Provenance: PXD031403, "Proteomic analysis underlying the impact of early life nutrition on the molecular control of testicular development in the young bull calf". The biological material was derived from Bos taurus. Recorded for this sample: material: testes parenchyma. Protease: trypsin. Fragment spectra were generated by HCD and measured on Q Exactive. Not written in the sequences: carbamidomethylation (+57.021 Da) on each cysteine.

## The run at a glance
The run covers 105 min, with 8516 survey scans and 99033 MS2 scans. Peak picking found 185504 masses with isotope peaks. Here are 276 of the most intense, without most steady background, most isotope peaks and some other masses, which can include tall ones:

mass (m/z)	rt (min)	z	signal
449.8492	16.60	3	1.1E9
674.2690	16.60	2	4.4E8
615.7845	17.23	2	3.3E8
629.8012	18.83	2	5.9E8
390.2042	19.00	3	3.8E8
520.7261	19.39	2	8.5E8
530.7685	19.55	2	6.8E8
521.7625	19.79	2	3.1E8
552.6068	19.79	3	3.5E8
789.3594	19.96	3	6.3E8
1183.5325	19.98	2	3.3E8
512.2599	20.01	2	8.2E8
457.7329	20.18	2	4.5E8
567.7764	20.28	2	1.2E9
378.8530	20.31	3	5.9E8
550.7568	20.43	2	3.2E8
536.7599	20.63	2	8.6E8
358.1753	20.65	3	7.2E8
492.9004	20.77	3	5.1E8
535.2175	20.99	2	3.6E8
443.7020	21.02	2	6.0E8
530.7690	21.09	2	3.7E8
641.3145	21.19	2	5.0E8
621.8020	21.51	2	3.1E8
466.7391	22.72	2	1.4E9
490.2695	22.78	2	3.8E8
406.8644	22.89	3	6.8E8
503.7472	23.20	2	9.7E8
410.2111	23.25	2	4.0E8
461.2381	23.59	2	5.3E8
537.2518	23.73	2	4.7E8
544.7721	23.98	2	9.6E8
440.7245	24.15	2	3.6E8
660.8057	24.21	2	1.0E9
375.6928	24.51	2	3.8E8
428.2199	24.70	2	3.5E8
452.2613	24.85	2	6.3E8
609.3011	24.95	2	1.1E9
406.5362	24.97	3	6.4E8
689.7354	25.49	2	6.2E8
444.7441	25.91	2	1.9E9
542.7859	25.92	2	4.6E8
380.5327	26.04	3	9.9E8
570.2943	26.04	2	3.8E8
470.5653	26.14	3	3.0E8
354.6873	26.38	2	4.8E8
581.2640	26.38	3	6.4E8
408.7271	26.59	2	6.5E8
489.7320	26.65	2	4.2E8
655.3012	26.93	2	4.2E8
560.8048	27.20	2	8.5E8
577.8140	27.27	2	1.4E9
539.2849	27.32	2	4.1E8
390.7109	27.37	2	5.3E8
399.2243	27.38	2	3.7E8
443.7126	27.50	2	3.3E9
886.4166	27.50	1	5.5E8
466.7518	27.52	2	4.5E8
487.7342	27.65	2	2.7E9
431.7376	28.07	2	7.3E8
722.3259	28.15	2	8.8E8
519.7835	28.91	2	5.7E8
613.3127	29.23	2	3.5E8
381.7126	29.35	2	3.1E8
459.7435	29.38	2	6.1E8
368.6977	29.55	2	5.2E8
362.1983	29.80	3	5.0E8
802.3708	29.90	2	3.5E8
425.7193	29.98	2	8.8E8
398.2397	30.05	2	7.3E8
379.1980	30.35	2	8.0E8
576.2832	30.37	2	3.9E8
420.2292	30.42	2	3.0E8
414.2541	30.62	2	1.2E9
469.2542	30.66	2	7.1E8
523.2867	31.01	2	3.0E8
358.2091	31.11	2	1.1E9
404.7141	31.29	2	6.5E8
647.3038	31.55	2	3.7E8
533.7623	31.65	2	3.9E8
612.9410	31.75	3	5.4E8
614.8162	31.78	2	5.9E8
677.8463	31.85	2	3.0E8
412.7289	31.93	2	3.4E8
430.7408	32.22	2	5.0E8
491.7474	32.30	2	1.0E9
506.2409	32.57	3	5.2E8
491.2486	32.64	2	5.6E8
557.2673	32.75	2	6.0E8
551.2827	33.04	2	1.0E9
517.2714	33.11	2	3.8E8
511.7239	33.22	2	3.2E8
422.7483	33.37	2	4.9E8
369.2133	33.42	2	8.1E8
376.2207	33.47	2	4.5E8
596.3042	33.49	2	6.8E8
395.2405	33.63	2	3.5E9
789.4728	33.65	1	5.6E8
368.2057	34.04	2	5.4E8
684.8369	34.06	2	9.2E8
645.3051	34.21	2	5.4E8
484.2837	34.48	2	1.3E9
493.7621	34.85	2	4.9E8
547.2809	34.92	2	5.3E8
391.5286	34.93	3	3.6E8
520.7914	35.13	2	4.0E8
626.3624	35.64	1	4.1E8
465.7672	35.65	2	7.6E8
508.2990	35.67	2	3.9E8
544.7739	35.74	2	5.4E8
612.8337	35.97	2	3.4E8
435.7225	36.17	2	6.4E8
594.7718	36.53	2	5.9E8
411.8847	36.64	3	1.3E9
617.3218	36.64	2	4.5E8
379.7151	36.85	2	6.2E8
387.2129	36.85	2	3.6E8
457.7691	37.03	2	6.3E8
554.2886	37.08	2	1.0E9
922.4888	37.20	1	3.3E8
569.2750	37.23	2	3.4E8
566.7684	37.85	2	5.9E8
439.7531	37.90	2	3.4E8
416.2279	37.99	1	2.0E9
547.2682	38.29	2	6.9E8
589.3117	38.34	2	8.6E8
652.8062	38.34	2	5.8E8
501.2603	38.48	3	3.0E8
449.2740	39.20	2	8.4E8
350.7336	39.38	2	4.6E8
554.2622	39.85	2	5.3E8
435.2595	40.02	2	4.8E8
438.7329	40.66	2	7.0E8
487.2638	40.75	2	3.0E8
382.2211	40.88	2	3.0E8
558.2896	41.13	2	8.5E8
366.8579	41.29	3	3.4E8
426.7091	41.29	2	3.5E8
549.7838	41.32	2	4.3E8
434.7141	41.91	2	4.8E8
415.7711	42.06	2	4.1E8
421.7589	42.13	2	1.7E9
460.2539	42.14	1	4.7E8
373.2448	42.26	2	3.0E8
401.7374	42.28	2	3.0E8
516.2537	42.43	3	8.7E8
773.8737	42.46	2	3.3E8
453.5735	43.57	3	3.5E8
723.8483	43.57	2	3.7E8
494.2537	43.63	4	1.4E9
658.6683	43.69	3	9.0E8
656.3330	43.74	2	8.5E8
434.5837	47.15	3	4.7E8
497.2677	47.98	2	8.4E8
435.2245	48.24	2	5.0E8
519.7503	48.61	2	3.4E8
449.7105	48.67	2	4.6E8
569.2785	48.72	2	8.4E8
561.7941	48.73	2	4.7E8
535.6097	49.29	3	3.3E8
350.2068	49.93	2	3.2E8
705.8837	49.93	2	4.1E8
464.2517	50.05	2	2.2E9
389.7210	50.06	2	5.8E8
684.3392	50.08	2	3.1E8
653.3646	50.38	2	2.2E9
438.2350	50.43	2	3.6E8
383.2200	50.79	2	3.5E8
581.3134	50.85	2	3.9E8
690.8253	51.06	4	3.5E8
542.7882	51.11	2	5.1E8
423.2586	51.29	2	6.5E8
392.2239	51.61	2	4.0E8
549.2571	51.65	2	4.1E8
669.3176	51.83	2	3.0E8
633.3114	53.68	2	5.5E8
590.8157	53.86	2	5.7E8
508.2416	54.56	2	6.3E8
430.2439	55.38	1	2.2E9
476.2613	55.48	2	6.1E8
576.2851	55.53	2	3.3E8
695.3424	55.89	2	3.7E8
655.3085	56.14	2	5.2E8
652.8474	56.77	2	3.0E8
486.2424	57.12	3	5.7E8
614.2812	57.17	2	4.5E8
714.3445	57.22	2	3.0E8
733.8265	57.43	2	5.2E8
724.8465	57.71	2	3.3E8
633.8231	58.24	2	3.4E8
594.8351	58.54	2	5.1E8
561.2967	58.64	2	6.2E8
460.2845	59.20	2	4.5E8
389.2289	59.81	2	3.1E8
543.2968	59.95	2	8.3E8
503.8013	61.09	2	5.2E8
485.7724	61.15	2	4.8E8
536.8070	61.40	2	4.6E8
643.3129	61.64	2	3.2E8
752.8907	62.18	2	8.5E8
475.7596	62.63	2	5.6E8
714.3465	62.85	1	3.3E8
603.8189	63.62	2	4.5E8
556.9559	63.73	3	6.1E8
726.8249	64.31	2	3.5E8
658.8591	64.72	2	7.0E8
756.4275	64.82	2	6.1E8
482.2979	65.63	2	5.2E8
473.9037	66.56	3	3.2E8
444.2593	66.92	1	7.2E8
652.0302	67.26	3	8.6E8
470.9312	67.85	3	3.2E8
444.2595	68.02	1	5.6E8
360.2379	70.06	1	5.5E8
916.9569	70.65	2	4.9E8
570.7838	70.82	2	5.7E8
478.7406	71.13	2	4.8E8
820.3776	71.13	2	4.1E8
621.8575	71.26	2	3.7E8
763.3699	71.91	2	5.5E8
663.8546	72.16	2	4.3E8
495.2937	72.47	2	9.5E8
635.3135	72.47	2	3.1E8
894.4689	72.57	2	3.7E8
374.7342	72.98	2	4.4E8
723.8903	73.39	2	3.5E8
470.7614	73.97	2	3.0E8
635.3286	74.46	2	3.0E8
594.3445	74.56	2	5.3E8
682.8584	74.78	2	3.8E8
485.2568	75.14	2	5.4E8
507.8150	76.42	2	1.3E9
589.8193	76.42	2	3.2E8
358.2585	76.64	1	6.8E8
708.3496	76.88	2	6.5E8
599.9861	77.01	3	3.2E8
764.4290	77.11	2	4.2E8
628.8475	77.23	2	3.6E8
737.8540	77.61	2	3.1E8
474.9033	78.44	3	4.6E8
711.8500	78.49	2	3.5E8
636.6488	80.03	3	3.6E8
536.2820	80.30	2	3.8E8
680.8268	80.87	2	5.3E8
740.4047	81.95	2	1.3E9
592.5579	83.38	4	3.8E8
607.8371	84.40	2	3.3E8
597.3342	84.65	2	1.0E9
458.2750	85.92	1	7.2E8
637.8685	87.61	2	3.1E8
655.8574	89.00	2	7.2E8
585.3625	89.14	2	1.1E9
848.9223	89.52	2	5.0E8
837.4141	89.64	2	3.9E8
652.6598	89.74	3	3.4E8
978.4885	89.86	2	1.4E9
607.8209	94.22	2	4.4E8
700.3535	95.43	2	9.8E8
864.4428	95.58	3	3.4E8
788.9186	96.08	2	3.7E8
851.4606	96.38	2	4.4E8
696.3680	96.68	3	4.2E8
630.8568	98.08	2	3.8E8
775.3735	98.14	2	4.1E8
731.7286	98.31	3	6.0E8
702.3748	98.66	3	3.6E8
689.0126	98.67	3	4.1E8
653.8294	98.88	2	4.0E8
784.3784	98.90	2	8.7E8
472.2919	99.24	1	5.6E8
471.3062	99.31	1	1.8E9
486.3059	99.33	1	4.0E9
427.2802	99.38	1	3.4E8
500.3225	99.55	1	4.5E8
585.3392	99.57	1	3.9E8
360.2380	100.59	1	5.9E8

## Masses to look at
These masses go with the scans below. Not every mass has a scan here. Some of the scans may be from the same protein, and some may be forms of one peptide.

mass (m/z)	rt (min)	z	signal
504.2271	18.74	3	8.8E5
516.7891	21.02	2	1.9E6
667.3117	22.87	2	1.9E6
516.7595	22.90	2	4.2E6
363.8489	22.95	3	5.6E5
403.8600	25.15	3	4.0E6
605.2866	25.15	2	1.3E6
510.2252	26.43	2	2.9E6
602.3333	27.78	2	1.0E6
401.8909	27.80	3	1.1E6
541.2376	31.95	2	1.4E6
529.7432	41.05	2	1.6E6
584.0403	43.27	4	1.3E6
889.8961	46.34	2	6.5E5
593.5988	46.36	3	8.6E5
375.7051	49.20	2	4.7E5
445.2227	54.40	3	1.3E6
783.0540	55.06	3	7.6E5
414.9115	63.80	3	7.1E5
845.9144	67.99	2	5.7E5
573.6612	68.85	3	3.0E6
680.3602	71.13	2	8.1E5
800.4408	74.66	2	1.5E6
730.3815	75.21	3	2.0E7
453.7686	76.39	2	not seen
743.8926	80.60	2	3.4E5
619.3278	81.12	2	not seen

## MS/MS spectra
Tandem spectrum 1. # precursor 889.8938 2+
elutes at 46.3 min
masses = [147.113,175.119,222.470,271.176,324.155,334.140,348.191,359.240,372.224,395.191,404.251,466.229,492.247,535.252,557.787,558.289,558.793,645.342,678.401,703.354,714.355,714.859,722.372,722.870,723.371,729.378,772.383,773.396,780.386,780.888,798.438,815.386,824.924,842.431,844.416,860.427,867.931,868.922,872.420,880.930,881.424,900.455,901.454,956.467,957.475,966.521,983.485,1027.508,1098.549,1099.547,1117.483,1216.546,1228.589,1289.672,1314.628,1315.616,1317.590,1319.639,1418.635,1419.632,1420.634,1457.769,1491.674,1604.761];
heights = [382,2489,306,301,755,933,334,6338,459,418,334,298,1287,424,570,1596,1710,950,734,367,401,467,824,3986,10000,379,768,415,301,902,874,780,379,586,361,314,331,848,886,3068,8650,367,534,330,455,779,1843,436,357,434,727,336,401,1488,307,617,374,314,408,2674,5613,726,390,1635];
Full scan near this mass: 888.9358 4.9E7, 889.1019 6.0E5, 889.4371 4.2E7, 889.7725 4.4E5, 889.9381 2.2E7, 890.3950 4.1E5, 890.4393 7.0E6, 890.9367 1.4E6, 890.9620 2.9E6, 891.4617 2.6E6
What each peak is:
y1	147.113
y3	372.224
y10	1117.483
y11	1216.546
y12	1317.590
Matches:
* EANFTVSSMHGDMPQK [0.90]

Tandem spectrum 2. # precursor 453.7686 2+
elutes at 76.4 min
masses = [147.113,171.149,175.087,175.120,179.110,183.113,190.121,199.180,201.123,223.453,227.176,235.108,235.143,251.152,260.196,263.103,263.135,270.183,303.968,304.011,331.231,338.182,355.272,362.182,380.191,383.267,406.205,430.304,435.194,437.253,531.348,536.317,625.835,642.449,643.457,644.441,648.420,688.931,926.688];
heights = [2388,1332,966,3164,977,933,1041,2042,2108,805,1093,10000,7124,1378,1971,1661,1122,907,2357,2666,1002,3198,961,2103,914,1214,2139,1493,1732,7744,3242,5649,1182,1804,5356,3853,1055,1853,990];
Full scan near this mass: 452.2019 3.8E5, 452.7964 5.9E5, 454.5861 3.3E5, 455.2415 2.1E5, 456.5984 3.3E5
What each peak is:
y1	147.113
y3	331.231
y4	430.304
y5	531.348
y6	644.441
b2	263.103
y2-NH3	201.123
a2	235.108
Matches:
* DFITVLAK [0.99]

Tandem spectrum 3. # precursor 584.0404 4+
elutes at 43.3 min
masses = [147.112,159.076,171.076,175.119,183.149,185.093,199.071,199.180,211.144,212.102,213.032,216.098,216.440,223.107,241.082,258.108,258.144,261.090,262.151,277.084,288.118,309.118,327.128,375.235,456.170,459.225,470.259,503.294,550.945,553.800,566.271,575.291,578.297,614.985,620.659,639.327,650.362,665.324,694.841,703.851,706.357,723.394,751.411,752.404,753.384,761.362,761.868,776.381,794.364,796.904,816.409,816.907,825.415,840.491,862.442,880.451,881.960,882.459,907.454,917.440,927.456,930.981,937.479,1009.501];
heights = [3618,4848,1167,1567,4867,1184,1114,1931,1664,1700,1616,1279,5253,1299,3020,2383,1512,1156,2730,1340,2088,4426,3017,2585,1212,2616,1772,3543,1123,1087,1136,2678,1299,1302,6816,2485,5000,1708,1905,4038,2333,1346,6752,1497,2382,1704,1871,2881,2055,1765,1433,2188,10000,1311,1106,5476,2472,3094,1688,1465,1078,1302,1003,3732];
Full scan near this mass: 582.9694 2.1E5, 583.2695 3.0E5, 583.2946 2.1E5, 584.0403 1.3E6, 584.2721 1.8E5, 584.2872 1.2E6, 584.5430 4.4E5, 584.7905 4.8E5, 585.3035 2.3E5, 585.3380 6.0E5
What each peak is:
y1	147.112
y4	470.259
y7	840.491
y9++	553.800
y11++	639.327
y12++	703.851
y13++	753.384
y14++	796.904
y15++	825.415
y16++	881.960
y17+++	620.659
y19+++	706.357
y2-H2O	258.144
y12-H2O++	694.841
y15-H2O++	816.409
y15-NH3++	816.907
b2-H2O	199.071
b3-H2O	327.128
b4-H2O	456.170
y16++ M+1	882.459
Matches:
* ESQEPLGSVEGNHETLRPPEK [0.99]

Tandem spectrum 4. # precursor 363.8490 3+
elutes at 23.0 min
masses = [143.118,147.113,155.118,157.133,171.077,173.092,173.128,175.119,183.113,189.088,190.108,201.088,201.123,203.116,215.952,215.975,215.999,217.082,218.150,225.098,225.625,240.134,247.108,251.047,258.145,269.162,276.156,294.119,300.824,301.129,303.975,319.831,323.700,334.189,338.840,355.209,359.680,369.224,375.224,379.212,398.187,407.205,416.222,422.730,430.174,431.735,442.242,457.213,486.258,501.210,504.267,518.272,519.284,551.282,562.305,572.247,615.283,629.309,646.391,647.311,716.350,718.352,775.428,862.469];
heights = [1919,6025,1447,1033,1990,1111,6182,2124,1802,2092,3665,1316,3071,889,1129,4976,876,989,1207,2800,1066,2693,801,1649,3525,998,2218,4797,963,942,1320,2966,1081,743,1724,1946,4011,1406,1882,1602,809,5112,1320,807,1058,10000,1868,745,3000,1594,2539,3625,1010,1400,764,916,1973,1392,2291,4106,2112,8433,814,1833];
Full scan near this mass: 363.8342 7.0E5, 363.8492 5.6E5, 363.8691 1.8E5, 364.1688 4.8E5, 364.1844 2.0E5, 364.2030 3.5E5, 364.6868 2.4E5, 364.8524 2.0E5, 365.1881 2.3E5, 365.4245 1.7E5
What each peak is:
y1	147.113
y2	218.150
y3	355.209
y4	518.272
y5	647.311
y6	718.352
y6++	359.680
y7++	416.222
y2-NH3	201.123
y5-H2O	629.309
internal GSL-H2O	240.134
internal GSL	258.145
internal EYH	430.174
internal AEYH	501.210
Matches:
* GGGSLAEYHAK [0.99]

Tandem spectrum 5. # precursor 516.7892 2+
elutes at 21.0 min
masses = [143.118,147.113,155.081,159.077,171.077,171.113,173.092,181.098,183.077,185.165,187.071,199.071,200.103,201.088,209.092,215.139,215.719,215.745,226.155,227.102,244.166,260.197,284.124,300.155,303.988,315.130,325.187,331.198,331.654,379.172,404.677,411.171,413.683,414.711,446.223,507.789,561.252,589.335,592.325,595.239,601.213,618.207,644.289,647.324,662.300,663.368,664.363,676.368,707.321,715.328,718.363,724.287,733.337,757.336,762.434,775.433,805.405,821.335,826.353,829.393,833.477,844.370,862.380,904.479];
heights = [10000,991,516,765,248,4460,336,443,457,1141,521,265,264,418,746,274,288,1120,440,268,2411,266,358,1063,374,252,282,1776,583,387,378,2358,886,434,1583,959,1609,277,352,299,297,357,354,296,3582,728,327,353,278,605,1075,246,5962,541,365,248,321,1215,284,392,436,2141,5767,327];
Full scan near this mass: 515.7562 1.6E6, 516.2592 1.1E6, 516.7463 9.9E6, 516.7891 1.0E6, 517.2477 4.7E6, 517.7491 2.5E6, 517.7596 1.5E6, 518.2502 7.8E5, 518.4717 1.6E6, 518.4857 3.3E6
What each peak is:
y1	147.113
y6	592.325
y7	663.368
y8	762.434
y9	833.477
b2	200.103
b2-NH3	183.077
precursor-H2O++	507.789
Matches:
* QAAVAASTSVK [0.45]

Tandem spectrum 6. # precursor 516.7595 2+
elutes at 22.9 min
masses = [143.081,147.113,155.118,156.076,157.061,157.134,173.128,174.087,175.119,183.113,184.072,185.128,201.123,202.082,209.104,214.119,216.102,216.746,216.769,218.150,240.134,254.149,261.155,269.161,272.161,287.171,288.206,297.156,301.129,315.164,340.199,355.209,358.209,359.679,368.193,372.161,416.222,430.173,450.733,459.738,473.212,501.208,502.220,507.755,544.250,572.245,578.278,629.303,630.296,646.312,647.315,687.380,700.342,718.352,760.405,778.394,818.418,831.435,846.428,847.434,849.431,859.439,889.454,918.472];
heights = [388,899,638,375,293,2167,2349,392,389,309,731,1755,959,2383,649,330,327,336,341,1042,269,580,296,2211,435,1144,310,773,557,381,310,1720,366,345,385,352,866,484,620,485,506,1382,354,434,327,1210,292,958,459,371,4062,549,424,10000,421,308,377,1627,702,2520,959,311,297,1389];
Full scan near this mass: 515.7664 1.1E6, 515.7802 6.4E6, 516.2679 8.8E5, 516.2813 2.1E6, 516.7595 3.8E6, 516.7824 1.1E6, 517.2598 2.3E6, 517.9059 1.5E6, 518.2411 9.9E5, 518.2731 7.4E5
Relative to scan 4, the neutral mass is about 57.02 Da lighter. Shared peaks include scan 4's y1, y2, y3, y5, y6, y6++ and y7++.
What each peak is:
y1	147.113
y2	218.150
y3	355.209
y5	647.315
y6	718.352
y6++	359.679
y7	831.435
y7++	416.222
y8	918.472
y8++	459.738
b3	202.082
b4	315.164
y2-NH3	201.123
y5-H2O	629.303
y6-H2O	700.342
y8-H2O++	450.733
b3-H2O	184.072
b4-H2O	297.156
b5-H2O	368.193
a3	174.087
a4	287.171
precursor-H2O++	507.755
internal LA-CO	157.134
internal LA	185.128
internal HA	209.104
internal SLA-H2O	254.149
internal SLA	272.161
internal YH	301.129
internal EYH	430.173
internal AEYH	501.208
Matches:
* GGSLAEYHAK [0.99]

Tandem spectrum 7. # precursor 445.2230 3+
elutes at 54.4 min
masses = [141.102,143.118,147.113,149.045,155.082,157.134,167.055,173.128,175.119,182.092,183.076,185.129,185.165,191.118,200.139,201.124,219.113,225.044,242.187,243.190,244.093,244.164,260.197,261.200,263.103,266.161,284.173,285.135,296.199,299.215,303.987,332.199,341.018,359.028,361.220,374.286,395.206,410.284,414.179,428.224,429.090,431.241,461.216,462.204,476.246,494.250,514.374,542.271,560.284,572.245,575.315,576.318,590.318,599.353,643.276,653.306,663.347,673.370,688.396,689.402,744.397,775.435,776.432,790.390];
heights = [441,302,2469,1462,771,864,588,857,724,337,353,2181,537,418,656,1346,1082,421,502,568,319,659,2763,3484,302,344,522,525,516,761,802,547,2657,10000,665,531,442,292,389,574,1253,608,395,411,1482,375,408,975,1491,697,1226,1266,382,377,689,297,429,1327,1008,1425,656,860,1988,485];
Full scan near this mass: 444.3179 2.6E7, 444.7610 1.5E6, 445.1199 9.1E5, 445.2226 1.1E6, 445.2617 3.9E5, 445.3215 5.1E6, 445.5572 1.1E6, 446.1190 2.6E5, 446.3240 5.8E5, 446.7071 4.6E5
What each peak is:
y1	147.113
y2	284.173
y3	431.241
y4	560.284
y5	673.370
y8++	494.250
b4	462.204
y2-H2O	266.161
y4-H2O	542.271
y7-NH3++	428.224
b2-H2O	182.092
b2-NH3	183.076
b5-H2O	572.245
Matches:
* QAFDQALEFHK [0.99]

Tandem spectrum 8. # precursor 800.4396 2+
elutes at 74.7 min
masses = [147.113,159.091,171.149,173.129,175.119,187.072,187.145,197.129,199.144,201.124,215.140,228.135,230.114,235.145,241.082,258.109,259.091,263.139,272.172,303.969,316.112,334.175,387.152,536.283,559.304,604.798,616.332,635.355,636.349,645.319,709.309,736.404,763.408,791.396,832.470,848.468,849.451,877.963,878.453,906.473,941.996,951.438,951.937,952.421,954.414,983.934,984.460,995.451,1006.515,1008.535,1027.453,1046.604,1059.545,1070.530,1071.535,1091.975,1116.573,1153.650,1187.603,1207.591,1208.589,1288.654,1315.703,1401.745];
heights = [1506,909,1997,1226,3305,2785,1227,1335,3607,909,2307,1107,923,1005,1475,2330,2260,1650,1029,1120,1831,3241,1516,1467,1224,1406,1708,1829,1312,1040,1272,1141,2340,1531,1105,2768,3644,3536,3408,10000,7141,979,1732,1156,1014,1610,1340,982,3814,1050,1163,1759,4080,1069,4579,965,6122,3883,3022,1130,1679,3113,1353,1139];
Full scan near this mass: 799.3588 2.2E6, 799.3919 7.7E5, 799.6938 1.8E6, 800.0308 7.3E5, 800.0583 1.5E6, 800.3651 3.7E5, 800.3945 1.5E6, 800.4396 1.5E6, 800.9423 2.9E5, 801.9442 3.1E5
What each peak is:
y1	147.113
y5	559.304
y6	616.332
y7	763.408
y10	1059.545
y11	1116.573
y12	1187.603
y13	1288.654
y14	1401.745
b2	199.144
a2	171.149
internal TAG	230.114
Matches:
* VVLTAGPAQFGPDLSK [0.99]

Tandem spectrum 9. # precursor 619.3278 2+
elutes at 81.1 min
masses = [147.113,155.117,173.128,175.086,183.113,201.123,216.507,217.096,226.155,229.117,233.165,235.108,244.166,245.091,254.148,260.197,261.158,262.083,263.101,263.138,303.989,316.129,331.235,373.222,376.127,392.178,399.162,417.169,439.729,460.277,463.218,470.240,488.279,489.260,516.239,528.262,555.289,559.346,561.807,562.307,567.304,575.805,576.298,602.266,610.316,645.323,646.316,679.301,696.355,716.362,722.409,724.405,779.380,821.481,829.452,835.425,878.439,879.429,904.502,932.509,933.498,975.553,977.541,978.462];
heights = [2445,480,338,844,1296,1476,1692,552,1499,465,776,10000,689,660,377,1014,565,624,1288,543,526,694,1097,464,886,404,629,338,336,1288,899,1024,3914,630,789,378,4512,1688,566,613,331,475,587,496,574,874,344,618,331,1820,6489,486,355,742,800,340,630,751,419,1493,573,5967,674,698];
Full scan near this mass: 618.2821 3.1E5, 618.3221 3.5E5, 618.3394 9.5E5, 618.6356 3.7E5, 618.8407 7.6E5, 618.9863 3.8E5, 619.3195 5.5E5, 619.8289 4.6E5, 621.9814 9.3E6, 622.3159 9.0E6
What each peak is:
y1	147.113
y2	260.197
y3	331.235
y4	460.277
y5	559.346
y6	722.409
y7	821.481
y8	904.502
y9	975.553
y9++	488.279
y10++	561.807
b2	263.101
b4	417.169
b5	516.239
b6	679.301
b9	978.462
b2-H2O	245.091
b3-H2O	316.129
b4-H2O	399.162
a2	235.108
precursor-H2O++	610.316
internal T(-18.01)V-CO	155.117
internal T(-18.01)V	183.113
internal VE-CO	201.123
internal VE	229.117
internal AT(-18.01)V	254.148
internal VY	263.138
internal YVEA	463.218
y10++ M+1	562.307
Matches:
* DFAT(-18.01)VYVEAIK [0.90]

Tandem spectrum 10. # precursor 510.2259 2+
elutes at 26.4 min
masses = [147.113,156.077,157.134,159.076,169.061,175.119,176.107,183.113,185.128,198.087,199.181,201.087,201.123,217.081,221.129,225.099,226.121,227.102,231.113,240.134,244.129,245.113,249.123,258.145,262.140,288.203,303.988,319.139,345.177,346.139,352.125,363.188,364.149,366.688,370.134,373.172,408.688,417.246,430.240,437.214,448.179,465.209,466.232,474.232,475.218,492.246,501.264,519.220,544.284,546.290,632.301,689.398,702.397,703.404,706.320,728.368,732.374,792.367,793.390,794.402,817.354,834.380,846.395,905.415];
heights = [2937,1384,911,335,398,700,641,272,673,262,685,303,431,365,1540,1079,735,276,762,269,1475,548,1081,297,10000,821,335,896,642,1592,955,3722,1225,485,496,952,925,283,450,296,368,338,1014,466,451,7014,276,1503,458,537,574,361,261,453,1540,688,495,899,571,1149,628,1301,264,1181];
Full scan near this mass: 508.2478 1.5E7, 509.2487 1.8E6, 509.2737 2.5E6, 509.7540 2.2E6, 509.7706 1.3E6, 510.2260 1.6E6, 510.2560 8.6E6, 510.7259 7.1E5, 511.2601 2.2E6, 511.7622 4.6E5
What each peak is:
y1	156.077
y2	319.139
y3	448.179
y4	519.220
y5	632.301
b2-H2O	169.061
b5-H2O	370.134
a2	159.076
Matches:
* EGGGSLAEYH [0.90]

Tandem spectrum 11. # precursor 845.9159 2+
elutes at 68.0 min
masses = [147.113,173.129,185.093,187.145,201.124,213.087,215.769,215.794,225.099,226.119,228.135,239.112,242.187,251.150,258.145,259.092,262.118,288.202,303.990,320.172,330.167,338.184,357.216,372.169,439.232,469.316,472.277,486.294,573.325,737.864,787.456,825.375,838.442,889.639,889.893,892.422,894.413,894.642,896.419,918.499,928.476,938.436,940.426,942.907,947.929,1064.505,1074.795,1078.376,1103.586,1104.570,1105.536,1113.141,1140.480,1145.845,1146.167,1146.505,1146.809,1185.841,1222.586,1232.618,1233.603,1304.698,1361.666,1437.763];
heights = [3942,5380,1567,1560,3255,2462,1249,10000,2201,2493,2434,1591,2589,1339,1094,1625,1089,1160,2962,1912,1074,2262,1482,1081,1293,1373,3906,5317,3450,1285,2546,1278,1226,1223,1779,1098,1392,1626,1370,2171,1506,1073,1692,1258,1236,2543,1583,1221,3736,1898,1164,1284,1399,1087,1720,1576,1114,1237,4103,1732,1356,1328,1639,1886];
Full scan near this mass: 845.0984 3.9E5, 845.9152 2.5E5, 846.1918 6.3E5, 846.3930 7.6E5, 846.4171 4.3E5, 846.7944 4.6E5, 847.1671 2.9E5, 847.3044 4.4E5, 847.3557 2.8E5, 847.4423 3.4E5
What each peak is:
y1	147.113
y4	486.294
y5	573.325
y7	787.456
y8	918.499
y10	1103.586
y11	1232.618
y12	1361.666
b2	201.124
b3	330.167
y2-H2O	258.145
a2	173.129
Matches:
* SLEEEGQMTLSPLEK [0.99]

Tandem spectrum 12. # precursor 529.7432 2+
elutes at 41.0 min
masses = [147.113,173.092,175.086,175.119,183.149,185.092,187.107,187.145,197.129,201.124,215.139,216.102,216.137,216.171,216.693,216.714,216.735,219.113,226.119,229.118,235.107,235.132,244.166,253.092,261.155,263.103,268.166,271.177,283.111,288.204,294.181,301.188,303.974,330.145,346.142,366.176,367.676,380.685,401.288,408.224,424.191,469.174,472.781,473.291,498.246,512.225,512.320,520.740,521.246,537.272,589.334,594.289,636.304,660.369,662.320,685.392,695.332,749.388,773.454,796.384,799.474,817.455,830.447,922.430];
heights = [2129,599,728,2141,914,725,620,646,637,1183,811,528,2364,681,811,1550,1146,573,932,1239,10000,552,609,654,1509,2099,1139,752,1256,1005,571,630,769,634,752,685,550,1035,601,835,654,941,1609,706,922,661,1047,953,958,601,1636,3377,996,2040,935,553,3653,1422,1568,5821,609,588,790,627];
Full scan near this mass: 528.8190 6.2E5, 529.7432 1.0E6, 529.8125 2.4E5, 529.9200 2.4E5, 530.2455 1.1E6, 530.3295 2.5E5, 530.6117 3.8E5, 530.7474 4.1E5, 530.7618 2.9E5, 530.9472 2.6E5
What each peak is:
y1	147.113
y2	294.181
y3	408.224
y4	537.272
y5	594.289
y6	695.332
y7	796.384
b2	263.103
b3-H2O	346.142
a2	235.107
precursor-H2O++	520.740
precursor-H2O++ M+1	521.246
Matches:
* DFTTGENFK [0.99]

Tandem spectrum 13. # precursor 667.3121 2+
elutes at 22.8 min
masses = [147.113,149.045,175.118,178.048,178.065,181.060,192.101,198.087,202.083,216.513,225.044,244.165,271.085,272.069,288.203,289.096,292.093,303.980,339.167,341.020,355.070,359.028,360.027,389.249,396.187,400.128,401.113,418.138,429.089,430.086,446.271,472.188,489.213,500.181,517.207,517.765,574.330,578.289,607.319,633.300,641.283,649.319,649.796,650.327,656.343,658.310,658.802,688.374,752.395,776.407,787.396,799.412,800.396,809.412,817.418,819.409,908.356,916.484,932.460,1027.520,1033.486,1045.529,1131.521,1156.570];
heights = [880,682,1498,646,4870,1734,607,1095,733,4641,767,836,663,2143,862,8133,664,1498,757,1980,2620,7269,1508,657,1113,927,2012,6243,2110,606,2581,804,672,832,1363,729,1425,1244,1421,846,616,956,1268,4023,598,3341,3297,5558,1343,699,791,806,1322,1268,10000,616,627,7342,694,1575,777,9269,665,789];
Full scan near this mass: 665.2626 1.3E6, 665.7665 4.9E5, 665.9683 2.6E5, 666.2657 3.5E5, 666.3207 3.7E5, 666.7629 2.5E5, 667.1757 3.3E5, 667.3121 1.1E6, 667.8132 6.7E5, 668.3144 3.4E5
What each peak is:
y1	175.118
y2	288.203
y3	389.249
y4	446.271
y5	574.330
y6	688.374
y7	817.418
y8	916.484
y9	1045.529
b2	289.096
b3	418.138
b4	517.207
y7-H2O	799.412
y9-H2O	1027.520
y10-H2O++	578.289
b2-H2O	271.085
b2-NH3	272.069
b3-H2O	400.128
b3-NH3	401.113
b4-NH3	500.181
a4	489.213
precursor-H2O++	658.310
precursor-NH3++	658.802
Matches:
* CQEVENQGTLR [0.99]

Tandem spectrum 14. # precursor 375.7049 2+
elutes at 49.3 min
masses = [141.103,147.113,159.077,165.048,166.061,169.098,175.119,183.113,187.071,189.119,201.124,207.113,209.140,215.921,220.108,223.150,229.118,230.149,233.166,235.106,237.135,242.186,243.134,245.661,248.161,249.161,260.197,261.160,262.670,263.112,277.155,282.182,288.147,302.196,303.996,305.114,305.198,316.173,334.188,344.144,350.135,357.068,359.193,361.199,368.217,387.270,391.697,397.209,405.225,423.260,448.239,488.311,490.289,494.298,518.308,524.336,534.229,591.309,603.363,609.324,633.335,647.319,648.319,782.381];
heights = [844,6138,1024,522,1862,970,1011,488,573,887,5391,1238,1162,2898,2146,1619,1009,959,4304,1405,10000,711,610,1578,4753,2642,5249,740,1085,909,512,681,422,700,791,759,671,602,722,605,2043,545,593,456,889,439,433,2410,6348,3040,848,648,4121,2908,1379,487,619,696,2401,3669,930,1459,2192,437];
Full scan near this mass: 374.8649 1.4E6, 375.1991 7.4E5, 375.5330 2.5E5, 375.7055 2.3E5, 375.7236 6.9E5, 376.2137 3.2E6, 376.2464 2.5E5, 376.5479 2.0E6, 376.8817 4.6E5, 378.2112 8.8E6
What each peak is: -
Matches: unidentified
Part of the spectrum fits: VHPALDAYIK [z=3] - y1 147.113, b2 237.135, y2 260.197, b3 334.188, b4 405.225, y3 423.260, y4 494.298, b5 518.308, y5 609.324, b6 633.335

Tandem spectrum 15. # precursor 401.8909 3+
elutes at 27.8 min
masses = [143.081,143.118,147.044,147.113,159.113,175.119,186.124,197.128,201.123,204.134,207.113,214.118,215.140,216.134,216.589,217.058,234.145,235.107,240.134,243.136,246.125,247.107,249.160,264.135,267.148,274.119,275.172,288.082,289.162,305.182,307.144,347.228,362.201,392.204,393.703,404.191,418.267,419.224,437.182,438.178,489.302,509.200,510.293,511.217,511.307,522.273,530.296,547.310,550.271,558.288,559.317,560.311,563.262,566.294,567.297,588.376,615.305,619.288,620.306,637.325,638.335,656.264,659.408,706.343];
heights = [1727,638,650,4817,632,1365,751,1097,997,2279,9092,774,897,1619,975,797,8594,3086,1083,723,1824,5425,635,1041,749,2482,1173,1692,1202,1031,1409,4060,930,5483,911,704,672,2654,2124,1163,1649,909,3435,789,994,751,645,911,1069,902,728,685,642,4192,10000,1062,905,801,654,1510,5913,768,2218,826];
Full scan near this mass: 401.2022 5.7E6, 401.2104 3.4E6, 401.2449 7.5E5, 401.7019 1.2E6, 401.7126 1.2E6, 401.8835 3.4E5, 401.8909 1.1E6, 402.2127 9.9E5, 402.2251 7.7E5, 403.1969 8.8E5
What each peak is:
y1	147.113
y3	305.182
y4	418.267
b2	186.124
b6	558.288
b8++	393.703
y4-NH3++	201.123
a6	530.296
Matches:
* GKLSGDEVLGTK [0.90]

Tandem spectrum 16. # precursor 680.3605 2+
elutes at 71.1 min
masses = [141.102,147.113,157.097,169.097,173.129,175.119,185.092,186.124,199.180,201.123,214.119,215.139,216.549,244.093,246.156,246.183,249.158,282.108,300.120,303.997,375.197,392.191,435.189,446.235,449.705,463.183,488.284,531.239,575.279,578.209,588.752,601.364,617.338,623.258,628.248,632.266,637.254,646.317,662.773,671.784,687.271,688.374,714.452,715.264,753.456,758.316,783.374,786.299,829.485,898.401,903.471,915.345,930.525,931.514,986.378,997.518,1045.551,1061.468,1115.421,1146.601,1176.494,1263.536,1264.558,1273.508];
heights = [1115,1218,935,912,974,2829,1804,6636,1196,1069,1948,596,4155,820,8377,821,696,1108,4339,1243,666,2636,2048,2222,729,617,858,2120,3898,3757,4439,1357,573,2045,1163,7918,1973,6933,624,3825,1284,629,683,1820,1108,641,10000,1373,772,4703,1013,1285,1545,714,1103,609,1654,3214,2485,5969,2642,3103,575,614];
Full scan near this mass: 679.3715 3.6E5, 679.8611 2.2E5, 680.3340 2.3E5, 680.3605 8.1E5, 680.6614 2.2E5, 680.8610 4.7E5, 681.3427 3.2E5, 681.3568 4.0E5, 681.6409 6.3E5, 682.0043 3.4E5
What each peak is:
y1	175.119
y4	488.284
y5	601.364
y6	714.452
y7	829.485
y8	930.525
y9	1045.551
y10	1146.601
b2	214.119
b5	531.239
a2	186.124
Matches:
* NVTDTDILALER [0.99]

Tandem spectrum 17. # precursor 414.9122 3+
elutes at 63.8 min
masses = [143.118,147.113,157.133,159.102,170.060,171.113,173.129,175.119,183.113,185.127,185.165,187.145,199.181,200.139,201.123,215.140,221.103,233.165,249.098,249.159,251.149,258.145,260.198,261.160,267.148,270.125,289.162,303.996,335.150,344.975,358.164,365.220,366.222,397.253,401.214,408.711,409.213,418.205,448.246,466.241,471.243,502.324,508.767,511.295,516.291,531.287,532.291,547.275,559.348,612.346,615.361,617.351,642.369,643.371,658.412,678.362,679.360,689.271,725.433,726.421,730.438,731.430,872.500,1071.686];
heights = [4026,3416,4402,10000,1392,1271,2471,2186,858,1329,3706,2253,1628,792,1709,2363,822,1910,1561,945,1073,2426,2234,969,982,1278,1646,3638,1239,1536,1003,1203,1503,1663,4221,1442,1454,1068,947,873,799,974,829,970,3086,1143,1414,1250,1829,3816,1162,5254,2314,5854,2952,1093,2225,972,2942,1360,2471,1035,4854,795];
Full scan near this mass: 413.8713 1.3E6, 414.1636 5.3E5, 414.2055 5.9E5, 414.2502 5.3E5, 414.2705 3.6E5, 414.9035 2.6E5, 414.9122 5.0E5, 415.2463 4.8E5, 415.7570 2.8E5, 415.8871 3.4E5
What each peak is:
y1	147.113
y2	260.198
y3	397.253
y4	511.295
y5	612.346
y6	725.433
y7	872.500
b2	201.123
b3	258.145
b2-H2O	183.113
a2	173.129
internal LTNH	466.241
Matches:
* ISGIFLTNHIK [0.99]

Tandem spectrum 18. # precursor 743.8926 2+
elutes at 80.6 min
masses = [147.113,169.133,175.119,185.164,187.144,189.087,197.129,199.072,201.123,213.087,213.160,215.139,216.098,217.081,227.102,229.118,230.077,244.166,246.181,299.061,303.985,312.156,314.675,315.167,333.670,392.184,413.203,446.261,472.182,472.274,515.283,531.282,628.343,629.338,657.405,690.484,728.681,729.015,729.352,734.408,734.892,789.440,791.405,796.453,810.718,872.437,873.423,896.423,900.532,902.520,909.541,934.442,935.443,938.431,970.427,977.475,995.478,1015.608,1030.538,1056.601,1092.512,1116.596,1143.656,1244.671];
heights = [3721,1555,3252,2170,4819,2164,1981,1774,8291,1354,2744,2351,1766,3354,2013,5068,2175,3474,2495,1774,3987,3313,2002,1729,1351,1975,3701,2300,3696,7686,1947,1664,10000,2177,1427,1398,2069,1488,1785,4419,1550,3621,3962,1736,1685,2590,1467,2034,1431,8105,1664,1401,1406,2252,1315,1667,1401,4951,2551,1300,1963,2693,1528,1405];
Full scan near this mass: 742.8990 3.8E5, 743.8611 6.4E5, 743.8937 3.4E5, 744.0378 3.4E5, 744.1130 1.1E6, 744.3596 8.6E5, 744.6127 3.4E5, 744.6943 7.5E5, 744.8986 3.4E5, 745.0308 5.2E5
What each peak is:
y1	147.113
y4	446.261
y7	789.440
y8	902.520
y9	1015.608
y10	1143.656
b2	230.077
b4	472.182
y2-NH3	201.123
precursor-H2O++	734.892
Matches:
* NDNQILTEIVEAK [0.99]

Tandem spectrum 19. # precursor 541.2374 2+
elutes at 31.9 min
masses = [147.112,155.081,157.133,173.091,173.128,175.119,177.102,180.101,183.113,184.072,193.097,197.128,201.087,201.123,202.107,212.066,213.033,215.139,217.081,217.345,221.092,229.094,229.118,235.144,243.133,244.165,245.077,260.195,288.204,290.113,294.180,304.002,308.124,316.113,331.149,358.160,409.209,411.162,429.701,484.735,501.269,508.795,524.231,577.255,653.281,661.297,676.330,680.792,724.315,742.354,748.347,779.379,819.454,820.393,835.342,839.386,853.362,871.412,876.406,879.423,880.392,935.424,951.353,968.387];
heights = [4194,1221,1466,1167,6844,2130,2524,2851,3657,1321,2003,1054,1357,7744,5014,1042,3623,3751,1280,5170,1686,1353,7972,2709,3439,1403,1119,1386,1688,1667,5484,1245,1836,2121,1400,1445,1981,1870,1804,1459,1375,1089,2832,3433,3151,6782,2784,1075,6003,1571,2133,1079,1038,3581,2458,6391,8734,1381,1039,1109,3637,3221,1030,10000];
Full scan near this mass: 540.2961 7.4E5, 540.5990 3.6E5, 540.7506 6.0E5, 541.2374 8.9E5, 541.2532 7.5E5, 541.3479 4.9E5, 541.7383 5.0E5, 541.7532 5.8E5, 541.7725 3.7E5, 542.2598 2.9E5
What each peak is:
y1	147.112
y2	294.180
y3	409.209
y4	524.231
y5	653.281
y6	724.315
y7	853.362
y8	968.387
b2	229.118
b3	358.160
y7-H2O	835.342
y8-NH3	951.353
a2	201.123
internal DEA	316.113
Matches:
* LDEAEDDFK [0.99]

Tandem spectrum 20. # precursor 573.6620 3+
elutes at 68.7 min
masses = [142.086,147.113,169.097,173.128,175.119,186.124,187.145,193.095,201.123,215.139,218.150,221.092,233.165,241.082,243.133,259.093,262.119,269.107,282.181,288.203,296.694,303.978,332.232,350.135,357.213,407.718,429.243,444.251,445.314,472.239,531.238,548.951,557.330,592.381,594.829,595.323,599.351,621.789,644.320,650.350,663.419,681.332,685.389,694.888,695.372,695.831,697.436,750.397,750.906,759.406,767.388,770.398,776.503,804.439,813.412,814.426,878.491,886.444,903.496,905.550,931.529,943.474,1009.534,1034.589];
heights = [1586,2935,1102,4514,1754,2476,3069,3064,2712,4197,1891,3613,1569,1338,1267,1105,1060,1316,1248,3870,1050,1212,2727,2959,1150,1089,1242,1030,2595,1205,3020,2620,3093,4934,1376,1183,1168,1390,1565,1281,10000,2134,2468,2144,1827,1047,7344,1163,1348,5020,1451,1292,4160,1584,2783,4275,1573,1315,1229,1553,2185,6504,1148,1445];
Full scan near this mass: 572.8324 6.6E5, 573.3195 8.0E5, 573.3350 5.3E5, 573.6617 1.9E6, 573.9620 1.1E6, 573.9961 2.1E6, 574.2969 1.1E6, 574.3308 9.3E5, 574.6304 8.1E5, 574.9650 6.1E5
What each peak is:
y1	175.119
y7	814.426
y7++	407.718
y8	943.474
y8++	472.239
b6	663.419
b7	776.503
b8	905.550
b13++	694.888
Matches:
* RPLPAKIEDAEAPRR [0.75]

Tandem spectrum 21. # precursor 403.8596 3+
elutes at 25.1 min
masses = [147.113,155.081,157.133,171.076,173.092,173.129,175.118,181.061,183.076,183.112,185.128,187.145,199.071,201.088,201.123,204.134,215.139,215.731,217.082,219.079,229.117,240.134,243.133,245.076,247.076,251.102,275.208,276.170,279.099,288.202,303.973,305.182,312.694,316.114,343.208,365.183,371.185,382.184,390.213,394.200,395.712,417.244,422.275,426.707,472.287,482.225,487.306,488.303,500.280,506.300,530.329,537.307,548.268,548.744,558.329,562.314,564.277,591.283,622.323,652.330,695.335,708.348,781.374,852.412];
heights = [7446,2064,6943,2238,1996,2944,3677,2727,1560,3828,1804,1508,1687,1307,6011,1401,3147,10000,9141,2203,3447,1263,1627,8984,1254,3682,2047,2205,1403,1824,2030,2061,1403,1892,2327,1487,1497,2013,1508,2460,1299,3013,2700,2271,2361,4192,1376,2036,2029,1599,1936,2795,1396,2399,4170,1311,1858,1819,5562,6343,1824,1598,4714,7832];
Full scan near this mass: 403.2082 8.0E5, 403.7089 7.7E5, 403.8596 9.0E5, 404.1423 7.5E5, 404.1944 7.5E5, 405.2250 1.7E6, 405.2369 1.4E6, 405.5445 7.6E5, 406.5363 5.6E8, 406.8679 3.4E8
Against scan 19, the neutral mass is about 128.10 Da heavier. Shared peaks include scan 19's b2 and y1. Moved by the same mass: that scan's y2 to 422.275 (y3 here), y3 to 537.307 (y4 here), y4 to 652.330 (y5 here), y5 to 781.374 (y6 here), y6 to 852.412 (y7 here).
What each peak is:
y1	147.113
y2	275.208
y3	422.275
y4	537.307
y5	652.330
y6	781.374
y7	852.412
y7++	426.707
y9++	548.744
b2	229.117
y6-H2O++	382.184
y8-H2O++	482.225
a2	201.123
internal DEA	316.114
Matches:
* LDEAEDDFKK [0.99]

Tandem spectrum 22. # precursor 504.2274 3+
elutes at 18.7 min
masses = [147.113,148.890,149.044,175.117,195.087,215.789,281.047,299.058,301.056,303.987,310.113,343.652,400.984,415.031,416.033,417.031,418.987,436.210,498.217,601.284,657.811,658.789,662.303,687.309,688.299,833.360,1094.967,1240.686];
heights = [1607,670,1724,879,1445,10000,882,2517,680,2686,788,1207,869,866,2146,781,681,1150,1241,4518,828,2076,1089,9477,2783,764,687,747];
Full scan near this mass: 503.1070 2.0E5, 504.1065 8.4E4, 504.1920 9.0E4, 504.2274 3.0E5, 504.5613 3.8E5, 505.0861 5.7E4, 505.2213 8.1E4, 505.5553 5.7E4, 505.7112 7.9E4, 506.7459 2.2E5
What each peak is:
y1	175.117
y4	436.210
y6	662.303
y10++	601.284
y11++	658.789
y12++	687.309
b2	195.087
b3	310.113
b6++	343.652
precursor-H2O+++	498.217
Matches:
* HGDGYRYPESSSR [0.99]

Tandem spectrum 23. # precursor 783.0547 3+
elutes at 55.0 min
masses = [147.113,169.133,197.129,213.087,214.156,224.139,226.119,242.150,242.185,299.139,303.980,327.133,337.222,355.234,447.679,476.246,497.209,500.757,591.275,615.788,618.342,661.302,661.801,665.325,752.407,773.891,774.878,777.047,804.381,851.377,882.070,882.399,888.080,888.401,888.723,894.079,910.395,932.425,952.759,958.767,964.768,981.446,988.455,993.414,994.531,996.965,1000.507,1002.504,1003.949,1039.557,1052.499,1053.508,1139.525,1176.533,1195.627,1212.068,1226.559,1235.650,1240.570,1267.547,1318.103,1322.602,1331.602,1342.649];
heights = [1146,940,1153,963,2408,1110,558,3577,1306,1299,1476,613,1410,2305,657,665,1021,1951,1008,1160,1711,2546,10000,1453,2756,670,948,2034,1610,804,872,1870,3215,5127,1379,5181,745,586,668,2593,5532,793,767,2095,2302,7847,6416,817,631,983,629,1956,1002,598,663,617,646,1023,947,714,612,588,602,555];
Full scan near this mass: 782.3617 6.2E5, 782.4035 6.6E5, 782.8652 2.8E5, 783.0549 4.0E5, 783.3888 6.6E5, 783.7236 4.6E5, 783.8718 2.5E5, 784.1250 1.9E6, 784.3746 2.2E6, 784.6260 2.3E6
What each peak is:
y4	476.246
y5	591.275
y7	804.381
y9	1000.507
y9++	500.757
y12	1342.649
y17++	996.965
y18++	1053.508
b2	242.150
b3	355.234
b2-H2O	224.139
b3-H2O	337.222
b10-H2O++	615.788
b11-H2O++	665.325
a2	214.156
precursor-H2O+++	777.047
Matches:
* QLIPQQCHENVPVNVDEATR [0.90]

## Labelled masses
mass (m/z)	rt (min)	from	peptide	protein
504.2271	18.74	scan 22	HGDGYRYPESSSR	DDX42
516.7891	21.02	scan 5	QAAVAASTSVK (only a guess)	NDUFA6, if the peptide is right
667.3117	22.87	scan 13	CQEVENQGTLR	NES
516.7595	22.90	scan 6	GGSLAEYHAK	APOA1
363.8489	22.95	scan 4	GGGSLAEYHAK	APOA1
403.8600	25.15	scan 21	LDEAEDDFKK	DNAJC3
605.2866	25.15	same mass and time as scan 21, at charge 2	LDEAEDDFKK	DNAJC3
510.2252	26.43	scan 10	EGGGSLAEYH	APOA1
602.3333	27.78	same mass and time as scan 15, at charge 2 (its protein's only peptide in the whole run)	GKLSGDEVLGTK	MYT1 (rests on one peptide)
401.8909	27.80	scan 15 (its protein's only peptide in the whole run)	GKLSGDEVLGTK	MYT1 (rests on one peptide)
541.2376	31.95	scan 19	LDEAEDDFK	DNAJC3
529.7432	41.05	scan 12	DFTTGENFK	QSOX2
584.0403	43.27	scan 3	ESQEPLGSVEGNHETLRPPEK	NES
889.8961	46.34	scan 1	EANFTVSSMHGDMPQK	EIF4A3
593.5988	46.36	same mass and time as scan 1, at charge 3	EANFTVSSMHGDMPQK	EIF4A3
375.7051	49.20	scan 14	unlabelled	-
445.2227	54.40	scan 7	QAFDQALEFHK	ARID4B
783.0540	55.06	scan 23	QLIPQQCHENVPVNVDEATR	RBIS
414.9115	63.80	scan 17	ISGIFLTNHIK	QSOX2
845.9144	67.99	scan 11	SLEEEGQMTLSPLEK	NES
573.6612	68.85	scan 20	RPLPAKIEDAEAPRR (uncertain)	GPR89A, if the peptide is right
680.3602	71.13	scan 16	NVTDTDILALER	GPR89A
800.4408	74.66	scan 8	VVLTAGPAQFGPDLSK	EDEM3
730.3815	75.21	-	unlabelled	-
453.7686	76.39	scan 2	DFITVLAK	QSOX2
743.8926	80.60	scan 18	NDNQILTEIVEAK	OGA
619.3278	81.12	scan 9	DFAT(-18.01)VYVEAIK	APOA1

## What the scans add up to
- Scans 2, 12 and 17: 3 peptides of Sulfhydryl oxidase (QSOX2, E1BBS6). These scans cover residues 274-282, 478-485 and 527-537 of its 820 residues.
- Scans 3, 11 and 13: 3 peptides of Nestin (NES, A0AAA9SDR8). These scans cover residues 691-701, 954-968 and 1034-1054 of its 1787 residues.
- Scans 4, 6, 9 and 10: 4 peptides of Apolipoprotein A-I (APOA1, P15497). These scans cover residues 36-46 and 206-217 of its 265 residues.
- Scans 19 and 21: 2 peptides of DnaJ homolog subfamily C member 3 (DNAJC3, Q27968). These scans cover residues 121-130 of its 504 residues.